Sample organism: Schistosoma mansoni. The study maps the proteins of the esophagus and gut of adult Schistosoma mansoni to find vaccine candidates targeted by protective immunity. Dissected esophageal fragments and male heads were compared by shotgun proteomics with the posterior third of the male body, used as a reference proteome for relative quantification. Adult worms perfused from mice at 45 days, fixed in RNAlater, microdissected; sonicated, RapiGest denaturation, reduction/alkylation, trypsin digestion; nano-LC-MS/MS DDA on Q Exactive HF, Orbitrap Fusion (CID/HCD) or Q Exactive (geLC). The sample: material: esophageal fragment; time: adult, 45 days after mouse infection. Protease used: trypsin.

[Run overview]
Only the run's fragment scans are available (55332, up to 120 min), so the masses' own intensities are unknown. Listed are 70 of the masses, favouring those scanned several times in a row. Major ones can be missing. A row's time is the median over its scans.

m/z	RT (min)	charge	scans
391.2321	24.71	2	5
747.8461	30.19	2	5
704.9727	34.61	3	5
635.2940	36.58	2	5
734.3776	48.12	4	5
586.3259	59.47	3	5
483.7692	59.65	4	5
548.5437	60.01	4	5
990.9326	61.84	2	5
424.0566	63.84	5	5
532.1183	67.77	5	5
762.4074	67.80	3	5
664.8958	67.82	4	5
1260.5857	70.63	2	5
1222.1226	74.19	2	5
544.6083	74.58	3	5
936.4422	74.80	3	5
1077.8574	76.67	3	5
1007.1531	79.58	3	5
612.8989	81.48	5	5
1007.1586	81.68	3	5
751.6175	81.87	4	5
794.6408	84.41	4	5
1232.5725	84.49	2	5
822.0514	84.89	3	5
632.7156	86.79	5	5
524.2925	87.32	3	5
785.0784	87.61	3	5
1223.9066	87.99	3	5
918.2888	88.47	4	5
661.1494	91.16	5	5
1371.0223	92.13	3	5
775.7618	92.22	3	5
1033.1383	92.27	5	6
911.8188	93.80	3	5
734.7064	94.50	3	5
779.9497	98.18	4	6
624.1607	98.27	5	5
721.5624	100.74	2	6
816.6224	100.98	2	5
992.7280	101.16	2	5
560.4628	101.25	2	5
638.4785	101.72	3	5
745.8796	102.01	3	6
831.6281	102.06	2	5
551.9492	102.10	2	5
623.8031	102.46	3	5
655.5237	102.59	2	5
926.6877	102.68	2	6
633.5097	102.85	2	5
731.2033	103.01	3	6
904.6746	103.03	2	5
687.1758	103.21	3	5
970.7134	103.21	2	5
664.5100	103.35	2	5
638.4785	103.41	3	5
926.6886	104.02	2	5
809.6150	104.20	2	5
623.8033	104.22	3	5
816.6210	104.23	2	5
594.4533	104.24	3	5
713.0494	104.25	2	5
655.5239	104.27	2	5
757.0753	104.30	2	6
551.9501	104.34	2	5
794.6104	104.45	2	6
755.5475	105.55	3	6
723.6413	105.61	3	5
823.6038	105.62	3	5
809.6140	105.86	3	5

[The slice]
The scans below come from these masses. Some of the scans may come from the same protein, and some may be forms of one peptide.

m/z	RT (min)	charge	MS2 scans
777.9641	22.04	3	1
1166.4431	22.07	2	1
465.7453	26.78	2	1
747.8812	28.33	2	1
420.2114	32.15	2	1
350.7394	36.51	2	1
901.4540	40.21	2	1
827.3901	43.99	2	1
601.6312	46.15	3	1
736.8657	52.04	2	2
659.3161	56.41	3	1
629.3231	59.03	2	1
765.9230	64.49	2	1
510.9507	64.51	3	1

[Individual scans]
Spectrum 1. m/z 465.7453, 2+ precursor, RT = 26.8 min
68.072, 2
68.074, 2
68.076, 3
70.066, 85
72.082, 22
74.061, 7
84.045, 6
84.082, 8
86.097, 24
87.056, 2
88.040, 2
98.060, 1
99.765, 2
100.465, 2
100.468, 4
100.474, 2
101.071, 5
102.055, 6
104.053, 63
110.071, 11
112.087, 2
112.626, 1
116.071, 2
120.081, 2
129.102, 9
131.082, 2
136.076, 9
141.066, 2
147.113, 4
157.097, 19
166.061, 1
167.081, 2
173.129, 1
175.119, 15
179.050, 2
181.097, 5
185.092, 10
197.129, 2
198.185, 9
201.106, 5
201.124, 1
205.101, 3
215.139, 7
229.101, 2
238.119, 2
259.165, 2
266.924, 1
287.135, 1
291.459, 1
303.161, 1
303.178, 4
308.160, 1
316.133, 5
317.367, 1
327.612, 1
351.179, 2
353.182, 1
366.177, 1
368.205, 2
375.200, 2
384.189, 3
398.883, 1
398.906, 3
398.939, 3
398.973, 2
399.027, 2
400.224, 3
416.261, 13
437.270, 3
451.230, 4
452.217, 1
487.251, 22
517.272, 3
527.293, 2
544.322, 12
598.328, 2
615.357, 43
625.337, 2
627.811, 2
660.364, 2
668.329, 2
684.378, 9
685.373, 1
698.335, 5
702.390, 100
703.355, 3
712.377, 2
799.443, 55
Interpretation: MPSAQLQR
Estimated confidence: very strong
Assignments:
y(1) 175.119
y(2) 303.178
y(3) 416.261
y(4) 544.322
y(5) 615.357
y(6) 702.390
y(7) 799.443
y(7)²⁺ 400.224
b(2) 229.101
b(3) 316.133
y(4)-NH3 527.293
y(5)-NH3 598.328
y(6)-H2O 684.378
a(2) 201.106
int. PS-CO 157.097
int. PS-H2O 167.081
int. PS 185.092
int. SAQ 287.135
int. PSAQ 384.189
immonium P 70.066
immonium Q-NH3 84.045
immonium L/I 86.097
immonium Q 101.071
immonium M 104.053
immonium R-NH3 112.087

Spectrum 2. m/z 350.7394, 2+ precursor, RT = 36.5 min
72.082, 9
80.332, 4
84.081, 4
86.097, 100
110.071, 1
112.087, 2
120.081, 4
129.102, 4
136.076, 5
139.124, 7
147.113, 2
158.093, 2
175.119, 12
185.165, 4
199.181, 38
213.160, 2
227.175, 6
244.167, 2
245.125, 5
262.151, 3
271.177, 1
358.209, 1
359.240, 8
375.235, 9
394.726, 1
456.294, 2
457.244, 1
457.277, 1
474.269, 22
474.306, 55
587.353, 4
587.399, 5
Interpretation: unassigned

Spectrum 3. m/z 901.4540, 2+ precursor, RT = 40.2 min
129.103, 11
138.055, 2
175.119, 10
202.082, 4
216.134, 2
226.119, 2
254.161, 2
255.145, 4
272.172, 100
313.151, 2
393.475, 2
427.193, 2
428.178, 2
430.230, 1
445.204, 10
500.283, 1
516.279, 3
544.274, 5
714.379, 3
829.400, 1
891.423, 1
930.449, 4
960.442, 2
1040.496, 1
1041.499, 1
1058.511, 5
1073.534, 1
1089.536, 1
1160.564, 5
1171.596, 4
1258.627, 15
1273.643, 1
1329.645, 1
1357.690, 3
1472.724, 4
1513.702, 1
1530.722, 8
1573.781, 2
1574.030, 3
Interpretation: NSKDVSIQTDVDLDPR
Estimated confidence: very strong
Assignments:
y(1) 175.119
y(2) 272.172
y(4) 500.283
y(6) 714.379
y(7) 829.400
y(8) 930.449
y(9) 1058.511
y(10) 1171.596
y(11) 1258.627
y(12) 1357.690
y(13) 1472.724
b(2) 202.082
b(4) 445.204
b(5) 544.274
b(14) 1530.722
y(2)-H2O 254.161
y(2)-NH3 255.145
y(9)-H2O 1040.496
b(3)-NH3 313.151
b(4)-H2O 427.193
b(4)-NH3 428.178
b(14)-NH3 1513.702
a(5) 516.279
int. SK 216.134
int. SKDV 430.230
y(9)-H2O M+1 1041.499

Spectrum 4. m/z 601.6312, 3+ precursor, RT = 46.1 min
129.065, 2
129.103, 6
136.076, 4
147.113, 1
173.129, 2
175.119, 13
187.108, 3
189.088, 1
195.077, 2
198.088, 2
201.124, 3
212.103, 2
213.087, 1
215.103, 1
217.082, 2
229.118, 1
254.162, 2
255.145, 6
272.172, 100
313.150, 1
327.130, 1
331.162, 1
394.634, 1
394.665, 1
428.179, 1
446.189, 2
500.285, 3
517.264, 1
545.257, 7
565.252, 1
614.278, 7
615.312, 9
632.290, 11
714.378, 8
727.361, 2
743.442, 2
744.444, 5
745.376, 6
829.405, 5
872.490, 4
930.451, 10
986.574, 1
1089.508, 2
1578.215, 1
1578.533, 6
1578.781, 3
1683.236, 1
Compared with scan 3, this peptide measures about 0.98 Da heavier. Recurring here: scan 3's y(1), y(2), y(4), y(6), y(7) and y(8). Shifted by that mass: scan 3's b(4) to 446.189, b(5) to 545.257.
Interpretation: N[Deamidated]SKDVSIQTDVDLDPR
Estimated confidence: very strong
Assignments:
y(1) 175.119
y(2) 272.172
y(4) 500.285
y(5) 615.312
y(6) 714.378
y(7) 829.405
y(8) 930.451
b(3) 331.162
b(4) 446.189
b(5) 545.257
b(6) 632.290
b(7) 745.376
b(10) 1089.508
y(2)-H2O 254.162
y(2)-NH3 255.145
b(3)-H2O 313.150
b(4)-H2O 428.179
b(6)-H2O 614.278
b(7)-H2O 727.361
a(5) 517.264
int. SI-CO 173.129
int. VS 187.108
int. TD-CO 189.088
int. SI 201.124
int. DP 213.087
int. DV 215.103
int. TD 217.082
int. DL 229.118

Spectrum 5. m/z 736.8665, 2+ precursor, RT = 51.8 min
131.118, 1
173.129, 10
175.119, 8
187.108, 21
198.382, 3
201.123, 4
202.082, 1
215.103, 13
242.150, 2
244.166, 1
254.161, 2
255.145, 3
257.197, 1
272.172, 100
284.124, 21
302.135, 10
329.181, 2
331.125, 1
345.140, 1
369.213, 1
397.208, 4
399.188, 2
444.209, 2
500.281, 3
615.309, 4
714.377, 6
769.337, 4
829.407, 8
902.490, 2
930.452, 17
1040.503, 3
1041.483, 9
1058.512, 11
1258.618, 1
Against scan 3, the neutral mass is about 329.17 Da lighter. Recurring here: scan 3's y(1), y(2), y(4), y(6), y(7), y(8), y(9) and y(11). Moved by the same mass: scan 3's b(5) to 215.103 (b(2) here).
Interpretation: DVSIQTDVDLDPR
Estimated confidence: very strong
Assignments:
y(1) 175.119
y(2) 272.172
y(4) 500.281
y(5) 615.309
y(6) 714.377
y(7) 829.407
y(8) 930.452
y(9) 1058.512
y(11) 1258.618
b(2) 215.103
b(3) 302.135
y(2)-H2O 254.161
y(2)-NH3 255.145
y(9)-H2O 1040.503
y(9)-NH3 1041.483
b(3)-H2O 284.124
b(4)-H2O 397.208
a(2) 187.108
int. SI-CO 173.129
int. SI 201.123
int. IQ 242.150
int. SIQ 329.181
int. QTD 345.140
int. QTDV 444.209

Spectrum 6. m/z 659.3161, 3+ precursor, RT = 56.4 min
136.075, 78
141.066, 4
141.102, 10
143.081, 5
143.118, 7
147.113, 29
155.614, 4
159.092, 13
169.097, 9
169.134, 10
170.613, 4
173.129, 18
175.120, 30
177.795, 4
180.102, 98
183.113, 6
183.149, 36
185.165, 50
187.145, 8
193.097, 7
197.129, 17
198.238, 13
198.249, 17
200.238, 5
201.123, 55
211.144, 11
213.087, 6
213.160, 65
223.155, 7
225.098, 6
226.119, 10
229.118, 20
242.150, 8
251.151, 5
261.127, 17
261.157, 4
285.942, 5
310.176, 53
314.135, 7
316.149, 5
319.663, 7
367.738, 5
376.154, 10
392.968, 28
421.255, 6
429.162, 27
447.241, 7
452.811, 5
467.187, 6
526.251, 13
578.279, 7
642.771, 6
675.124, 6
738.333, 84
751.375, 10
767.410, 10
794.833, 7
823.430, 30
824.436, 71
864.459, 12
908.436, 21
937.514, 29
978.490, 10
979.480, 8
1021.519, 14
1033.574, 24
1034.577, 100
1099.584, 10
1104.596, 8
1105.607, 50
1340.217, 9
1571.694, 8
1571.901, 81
Interpretation: LM[Oxidation]DLDVDHLGIPDTDYK
Estimated confidence: very strong
Assignments:
y(1) 147.113
y(2) 310.176
y(4) 526.251
y(6) 738.333
y(8) 908.436
y(9) 1021.519
b(2) 261.127
b(3) 376.154
b(2)-CH4SO 197.129
int. PDT 314.135
int. HLGI 421.255
int. PDTD 429.162
int. DVDH 467.187
immonium Y 136.075

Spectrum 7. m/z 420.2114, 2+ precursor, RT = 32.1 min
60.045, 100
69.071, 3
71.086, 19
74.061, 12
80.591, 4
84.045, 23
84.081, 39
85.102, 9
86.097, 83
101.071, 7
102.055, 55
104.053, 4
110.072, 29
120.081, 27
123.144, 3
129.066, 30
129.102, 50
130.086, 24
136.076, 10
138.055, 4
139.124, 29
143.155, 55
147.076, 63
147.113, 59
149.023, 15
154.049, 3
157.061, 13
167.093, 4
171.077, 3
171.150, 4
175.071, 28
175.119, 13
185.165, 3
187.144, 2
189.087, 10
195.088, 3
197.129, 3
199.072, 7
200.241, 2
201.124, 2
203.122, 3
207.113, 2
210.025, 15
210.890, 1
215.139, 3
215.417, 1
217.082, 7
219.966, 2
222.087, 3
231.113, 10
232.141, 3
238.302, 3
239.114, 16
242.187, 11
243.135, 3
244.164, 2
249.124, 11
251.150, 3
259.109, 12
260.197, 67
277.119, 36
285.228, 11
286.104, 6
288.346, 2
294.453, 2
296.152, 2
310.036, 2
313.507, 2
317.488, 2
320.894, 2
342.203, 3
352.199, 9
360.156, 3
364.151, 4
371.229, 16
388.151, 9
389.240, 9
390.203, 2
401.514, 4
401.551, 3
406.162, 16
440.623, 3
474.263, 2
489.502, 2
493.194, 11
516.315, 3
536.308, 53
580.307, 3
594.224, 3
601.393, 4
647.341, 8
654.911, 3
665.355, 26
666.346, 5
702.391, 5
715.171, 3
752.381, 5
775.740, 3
Interpretation: SSEFEIK
Estimated confidence: very strong
Assignments:
y(1) 147.113
y(2) 260.197
y(3) 389.240
y(4) 536.308
y(5) 665.355
y(6) 752.381
b(2) 175.071
y(1)-H2O 129.102
y(1)-NH3 130.086
y(2)-H2O 242.187
y(3)-H2O 371.229
y(5)-H2O 647.341
b(2)-H2O 157.061
b(3)-H2O 286.104
a(1) 60.045
a(2) 147.076
int. SE-CO 189.087
int. SE-H2O 199.072
int. EI-CO 215.139
int. SE 217.082
int. EI 243.135
int. EF-CO 249.124
int. EF-H2O 259.109
int. EF 277.119
int. SEF 364.151
int. EFE-H2O 388.151
int. FEI 390.203
int. EFE 406.162
int. SEFE 493.194
immonium E-H2O 84.045
immonium K-NH3 84.081
immonium L/I 86.097
immonium E 102.055
immonium F 120.081

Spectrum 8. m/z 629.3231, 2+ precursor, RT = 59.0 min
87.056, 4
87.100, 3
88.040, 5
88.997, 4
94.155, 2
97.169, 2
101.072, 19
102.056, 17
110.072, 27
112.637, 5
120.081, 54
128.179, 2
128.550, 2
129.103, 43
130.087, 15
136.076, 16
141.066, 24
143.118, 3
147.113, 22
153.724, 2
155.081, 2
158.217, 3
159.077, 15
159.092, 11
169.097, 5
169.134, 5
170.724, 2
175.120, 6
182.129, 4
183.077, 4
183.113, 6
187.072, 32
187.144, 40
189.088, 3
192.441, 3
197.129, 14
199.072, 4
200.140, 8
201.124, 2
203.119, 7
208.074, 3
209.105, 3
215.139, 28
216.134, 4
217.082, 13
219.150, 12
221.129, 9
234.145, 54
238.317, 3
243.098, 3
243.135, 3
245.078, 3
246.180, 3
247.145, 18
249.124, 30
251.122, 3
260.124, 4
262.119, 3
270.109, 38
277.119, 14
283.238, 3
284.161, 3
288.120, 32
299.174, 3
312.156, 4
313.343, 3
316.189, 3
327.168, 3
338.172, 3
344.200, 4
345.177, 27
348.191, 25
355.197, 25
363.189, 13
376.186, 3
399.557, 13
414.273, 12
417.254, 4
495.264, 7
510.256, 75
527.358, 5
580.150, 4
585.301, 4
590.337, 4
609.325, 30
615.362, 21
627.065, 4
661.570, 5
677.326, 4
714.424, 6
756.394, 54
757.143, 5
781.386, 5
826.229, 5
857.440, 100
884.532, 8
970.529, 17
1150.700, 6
Interpretation: ADTLTFVFESK
Estimated confidence: very strong
Assignments:
y(1) 147.113
y(2) 234.145
y(3) 363.189
y(4) 510.256
y(5) 609.325
y(6) 756.394
y(7) 857.440
y(8) 970.529
b(2) 187.072
b(3) 288.120
y(1)-H2O 129.103
y(1)-NH3 130.087
y(2)-H2O 216.134
y(3)-H2O 345.177
b(3)-H2O 270.109
a(2) 159.077
a(3) 260.124
int. TL-CO 187.144
int. DT-CO 189.088
int. TL-H2O 197.129
int. DT-H2O 199.072
int. TL 215.139
int. DT 217.082
int. FV-CO 219.150
int. TF-CO 221.129
int. FV 247.145
int. TF 249.124
int. FE 277.119
int. TLT 316.189
int. TFV 348.191
int. VFE 376.186
int. TFVF 495.264
immonium D 88.040
immonium E 102.056
immonium F 120.081

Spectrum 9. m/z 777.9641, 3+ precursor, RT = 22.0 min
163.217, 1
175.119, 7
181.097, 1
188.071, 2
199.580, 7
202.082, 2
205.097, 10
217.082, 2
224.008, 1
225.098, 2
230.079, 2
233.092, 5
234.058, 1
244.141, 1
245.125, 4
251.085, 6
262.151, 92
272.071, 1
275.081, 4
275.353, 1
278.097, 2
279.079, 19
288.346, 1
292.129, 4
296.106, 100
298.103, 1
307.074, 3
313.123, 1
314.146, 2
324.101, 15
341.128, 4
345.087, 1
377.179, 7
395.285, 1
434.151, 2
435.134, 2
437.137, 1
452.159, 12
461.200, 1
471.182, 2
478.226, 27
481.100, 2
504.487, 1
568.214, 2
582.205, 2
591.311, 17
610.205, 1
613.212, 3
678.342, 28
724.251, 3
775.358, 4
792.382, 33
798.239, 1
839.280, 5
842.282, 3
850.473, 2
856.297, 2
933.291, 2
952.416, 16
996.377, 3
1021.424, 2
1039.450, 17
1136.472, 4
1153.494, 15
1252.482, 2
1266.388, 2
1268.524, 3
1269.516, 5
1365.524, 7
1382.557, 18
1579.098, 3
Interpretation: C[Carbamidomethyl]YQC[Carbamidomethyl]NSHNDNSC[Carbamidomethyl]NSITDSR
Estimated confidence: very strong
Assignments:
y(1) 175.119
y(2) 262.151
y(3) 377.179
y(4) 478.226
y(5) 591.311
y(6) 678.342
y(7) 792.382
y(8) 952.416
y(9) 1039.450
y(10) 1153.494
y(11) 1268.524
y(12) 1382.557
b(2) 324.101
b(3) 452.159
y(2)-H2O 244.141
y(2)-NH3 245.125
y(4)-NH3 461.200
y(7)-NH3 775.358
y(10)-NH3 1136.472
y(12)-NH3 1365.524
y(17)-NH3²⁺ 996.377
b(3)-H2O 434.151
b(3)-NH3 435.134
b(7)-NH3 933.291
a(2) 296.106
int. NS 202.082
int. TD 217.082
int. SH 225.098
int. ND 230.079
int. C[Carbamidomethyl]N 275.081
int. YQ 292.129

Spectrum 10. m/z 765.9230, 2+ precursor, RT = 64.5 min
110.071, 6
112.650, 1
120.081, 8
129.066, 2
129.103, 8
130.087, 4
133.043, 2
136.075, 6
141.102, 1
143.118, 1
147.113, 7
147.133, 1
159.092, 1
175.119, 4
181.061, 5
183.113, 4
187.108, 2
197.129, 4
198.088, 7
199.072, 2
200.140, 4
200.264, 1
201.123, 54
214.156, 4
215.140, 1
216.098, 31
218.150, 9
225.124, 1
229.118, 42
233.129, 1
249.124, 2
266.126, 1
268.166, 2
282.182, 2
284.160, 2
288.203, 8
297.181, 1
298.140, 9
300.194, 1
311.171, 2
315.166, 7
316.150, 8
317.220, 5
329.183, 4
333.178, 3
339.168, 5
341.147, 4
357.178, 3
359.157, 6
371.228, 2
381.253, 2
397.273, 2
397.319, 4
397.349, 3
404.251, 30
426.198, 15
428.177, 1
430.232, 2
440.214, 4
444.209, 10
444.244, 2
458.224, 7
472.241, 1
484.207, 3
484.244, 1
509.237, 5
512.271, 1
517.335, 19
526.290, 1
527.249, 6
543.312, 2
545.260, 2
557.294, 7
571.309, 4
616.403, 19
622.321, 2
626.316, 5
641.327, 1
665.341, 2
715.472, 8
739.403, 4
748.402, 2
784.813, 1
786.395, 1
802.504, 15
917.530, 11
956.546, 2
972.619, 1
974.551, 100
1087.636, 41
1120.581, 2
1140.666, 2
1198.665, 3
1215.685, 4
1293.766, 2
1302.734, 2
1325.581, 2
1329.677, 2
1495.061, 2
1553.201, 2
Interpretation: DLSQIGDSVVISVAK
Estimated confidence: very strong
Assignments:
y(1) 147.113
y(2) 218.150
y(3) 317.220
y(4) 404.251
y(5) 517.335
y(6) 616.403
y(7) 715.472
y(8) 802.504
y(9) 917.530
y(10) 974.551
y(11) 1087.636
y(12) 1215.685
y(13) 1302.734
b(2) 229.118
b(3) 316.150
b(4) 444.209
b(5) 557.294
y(1)-H2O 129.103
y(1)-NH3 130.087
y(2)-H2O 200.140
y(3)-NH3 300.194
y(10)-H2O 956.546
y(12)-NH3 1198.665
b(3)-H2O 298.140
b(4)-H2O 426.198
a(2) 201.123
int. SV 187.108
int. SQ-H2O 198.088
int. SQ 216.098
int. LSQ-H2O 311.171
int. LSQ 329.183
int. GDSV 359.157
int. ISVA 371.228

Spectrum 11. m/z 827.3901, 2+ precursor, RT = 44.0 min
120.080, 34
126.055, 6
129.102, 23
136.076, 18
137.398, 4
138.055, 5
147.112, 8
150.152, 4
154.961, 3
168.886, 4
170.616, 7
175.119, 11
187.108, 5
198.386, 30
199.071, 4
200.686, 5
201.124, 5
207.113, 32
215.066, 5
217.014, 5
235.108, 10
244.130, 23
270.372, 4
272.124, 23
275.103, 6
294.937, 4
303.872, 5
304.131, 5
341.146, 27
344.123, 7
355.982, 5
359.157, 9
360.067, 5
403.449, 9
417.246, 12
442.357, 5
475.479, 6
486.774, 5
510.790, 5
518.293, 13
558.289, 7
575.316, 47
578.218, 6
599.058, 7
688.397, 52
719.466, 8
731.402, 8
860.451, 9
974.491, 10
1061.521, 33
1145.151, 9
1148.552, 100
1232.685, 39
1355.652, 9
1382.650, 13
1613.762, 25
Interpretation: DGVSFSSNGDLGTGNVK
Estimated confidence: very strong
Assignments:
y(1) 147.112
y(4) 417.246
y(5) 518.293
y(6) 575.316
y(7) 688.397
y(9) 860.451
y(10) 974.491
y(11) 1061.521
y(12) 1148.552
y(14) 1382.650
b(3) 272.124
b(4) 359.157
y(1)-H2O 129.102
y(6)-NH3 558.289
b(4)-H2O 341.146
a(3) 244.130
int. VS 187.108
int. SF-CO 207.113
int. SF 235.108
immonium F 120.080

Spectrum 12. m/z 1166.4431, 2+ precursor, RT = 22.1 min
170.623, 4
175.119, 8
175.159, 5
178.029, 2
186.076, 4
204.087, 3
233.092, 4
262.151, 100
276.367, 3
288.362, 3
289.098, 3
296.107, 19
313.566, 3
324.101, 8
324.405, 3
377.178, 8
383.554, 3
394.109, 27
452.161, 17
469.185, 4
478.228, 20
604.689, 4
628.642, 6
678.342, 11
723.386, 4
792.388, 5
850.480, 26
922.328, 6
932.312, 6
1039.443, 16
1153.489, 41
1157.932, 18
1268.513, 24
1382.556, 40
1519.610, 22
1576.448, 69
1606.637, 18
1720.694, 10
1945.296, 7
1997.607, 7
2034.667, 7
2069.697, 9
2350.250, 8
The same neutral mass as scan 9, in a different charge state and at about the same time. Shared peaks include that scan's y(3), y(4), y(6), y(7), y(9), y(10), y(11) and y(12).
Interpretation: C[Carbamidomethyl]YQC[Carbamidomethyl]NSHNDNSC[Carbamidomethyl]NSITDSR
Estimated confidence: very strong
Assignments:
y(1) 175.119
y(2) 262.151
y(3) 377.178
y(4) 478.228
y(6) 678.342
y(7) 792.388
y(9) 1039.443
y(10) 1153.489
y(11) 1268.513
y(12) 1382.556
y(13) 1519.610
y(14) 1606.637
y(15) 1720.694
b(2) 324.101
b(3) 452.161
b(7)-H2O 932.312
a(2) 296.107
p-NH3²⁺ 1157.932
int. QC[Carbamidomethyl] 289.098

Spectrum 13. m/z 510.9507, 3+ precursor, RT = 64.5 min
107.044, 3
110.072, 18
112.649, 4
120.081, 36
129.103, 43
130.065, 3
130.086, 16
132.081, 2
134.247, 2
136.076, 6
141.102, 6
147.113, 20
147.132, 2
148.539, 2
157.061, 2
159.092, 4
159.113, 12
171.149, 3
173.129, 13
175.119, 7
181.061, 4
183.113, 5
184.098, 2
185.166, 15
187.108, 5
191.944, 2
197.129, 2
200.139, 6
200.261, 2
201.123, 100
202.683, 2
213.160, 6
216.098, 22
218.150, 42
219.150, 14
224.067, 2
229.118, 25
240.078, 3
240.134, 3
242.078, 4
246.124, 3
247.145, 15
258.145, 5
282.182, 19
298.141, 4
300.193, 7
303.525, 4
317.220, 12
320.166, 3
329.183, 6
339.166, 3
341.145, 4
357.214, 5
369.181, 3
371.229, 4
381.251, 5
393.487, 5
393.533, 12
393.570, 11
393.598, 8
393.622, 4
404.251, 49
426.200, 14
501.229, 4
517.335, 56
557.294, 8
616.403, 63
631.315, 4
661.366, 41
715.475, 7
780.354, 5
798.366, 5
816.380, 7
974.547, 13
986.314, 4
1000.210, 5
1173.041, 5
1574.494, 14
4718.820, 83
Same neutral mass as scan 10, in a different charge state and at about the same time. Recurring here: scan 10's y(1), y(2), y(3), y(4), y(5), y(6), y(7) and y(10).
Interpretation: DLSQIGDSVVISVAK
Estimated confidence: very strong
Assignments:
y(1) 147.113
y(2) 218.150
y(3) 317.220
y(3)²⁺ 159.113
y(4) 404.251
y(5) 517.335
y(6) 616.403
y(7) 715.475
y(10) 974.547
b(2) 229.118
b(5) 557.294
b(8) 816.380
y(1)-H2O 129.103
y(1)-NH3 130.086
y(2)-H2O 200.139
y(3)-NH3 300.193
b(3)-H2O 298.141
b(4)-H2O 426.200
b(8)-H2O 798.366
a(2) 201.123
int. VI-CO 185.166
int. SV 187.108
int. VI 213.160
int. SQ 216.098
int. SVA-H2O 240.134
int. SVA 258.145
int. LSQ 329.183
int. ISVA 371.229

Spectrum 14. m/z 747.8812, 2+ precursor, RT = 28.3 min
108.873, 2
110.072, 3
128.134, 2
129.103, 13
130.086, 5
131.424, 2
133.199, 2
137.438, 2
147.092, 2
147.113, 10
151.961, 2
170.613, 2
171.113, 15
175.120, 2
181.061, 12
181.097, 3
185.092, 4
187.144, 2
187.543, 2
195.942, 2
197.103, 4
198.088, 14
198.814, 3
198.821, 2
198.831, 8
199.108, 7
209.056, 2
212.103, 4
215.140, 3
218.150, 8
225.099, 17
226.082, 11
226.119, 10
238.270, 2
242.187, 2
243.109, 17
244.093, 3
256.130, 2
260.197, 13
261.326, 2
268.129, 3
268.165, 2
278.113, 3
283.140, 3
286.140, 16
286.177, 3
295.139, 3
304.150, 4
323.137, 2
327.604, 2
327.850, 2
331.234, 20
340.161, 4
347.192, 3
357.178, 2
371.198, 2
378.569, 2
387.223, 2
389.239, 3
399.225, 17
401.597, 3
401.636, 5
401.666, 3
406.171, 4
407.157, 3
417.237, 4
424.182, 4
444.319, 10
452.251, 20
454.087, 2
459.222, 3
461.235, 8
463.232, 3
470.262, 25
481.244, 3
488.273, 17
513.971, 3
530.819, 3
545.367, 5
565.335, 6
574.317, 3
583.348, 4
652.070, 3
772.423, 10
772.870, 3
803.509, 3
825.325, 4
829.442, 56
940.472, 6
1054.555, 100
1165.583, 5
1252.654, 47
Interpretation: QNPTPQGPTINEAK
Estimated confidence: very strong
Assignments:
y(1) 147.113
y(2) 218.150
y(3) 347.192
y(4) 461.235
y(5) 574.317
y(7) 772.423
y(8) 829.442
y(10) 1054.555
y(12) 1252.654
b(2) 243.109
b(3) 340.161
y(1)-H2O 129.103
y(1)-NH3 130.086
y(9)-NH3 940.472
b(2)-H2O 225.099
b(2)-NH3 226.082
b(3)-NH3 323.137
b(4)-NH3 424.182
int. PT-CO 171.113
int. PT-H2O 181.097
int. TI-CO 187.144
int. PT 199.108
int. NP 212.103
int. TI 215.140
int. PQ 226.119
int. NE 244.093
int. GPT 256.130
int. PQG 283.140
int. INE 357.178
int. PTPQG 481.244

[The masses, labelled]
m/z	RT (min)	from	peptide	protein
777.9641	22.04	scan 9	C[Carbamidomethyl]YQC[Carbamidomethyl]NSHNDNSC[Carbamidomethyl]NSITDSR	Protein sleepless (G4LWX6)
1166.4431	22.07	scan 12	C[Carbamidomethyl]YQC[Carbamidomethyl]NSHNDNSC[Carbamidomethyl]NSITDSR	Protein sleepless (G4LWX6)
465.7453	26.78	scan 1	MPSAQLQR	DNA sliding clamp PCNA (A0A3Q0KFE4)
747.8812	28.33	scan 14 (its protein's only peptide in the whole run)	QNPTPQGPTINEAK	Defective in cullin neddylation protein (G4V5D9) (rests on one peptide)
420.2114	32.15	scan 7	SSEFEIK	DNA sliding clamp PCNA (A0A3Q0KFE4)
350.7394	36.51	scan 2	unknown	-
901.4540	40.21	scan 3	NSKDVSIQTDVDLDPR	13 kDa tegumental antigen Sm13 (Q94759)
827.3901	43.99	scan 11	DGVSFSSNGDLGTGNVK	DNA sliding clamp PCNA (A0A3Q0KFE4)
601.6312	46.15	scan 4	N[Deamidated]SKDVSIQTDVDLDPR	13 kDa tegumental antigen Sm13 (Q94759)
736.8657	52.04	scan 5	DVSIQTDVDLDPR	13 kDa tegumental antigen Sm13 (Q94759)
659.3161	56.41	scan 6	LM[Oxidation]DLDVDHLGIPDTDYK	DNA sliding clamp PCNA (A0A3Q0KFE4)
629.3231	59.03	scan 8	ADTLTFVFESK	DNA sliding clamp PCNA (A0A3Q0KFE4)
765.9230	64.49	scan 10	DLSQIGDSVVISVAK	DNA sliding clamp PCNA (A0A3Q0KFE4)
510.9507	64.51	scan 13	DLSQIGDSVVISVAK	DNA sliding clamp PCNA (A0A3Q0KFE4)

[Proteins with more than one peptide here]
- Scans 1, 6, 7, 8, 10, 11 and 13: 6 peptides of DNA sliding clamp PCNA (A0A3Q0KFE4). These scans cover residues 96-106, 111-134, 139-146 and 150-181 of its 260 residues.
- Scans 3, 4 and 5: 2 peptides of 13 kDa tegumental antigen Sm13 (Q94759). These scans cover residues 32-47 of its 105 residues.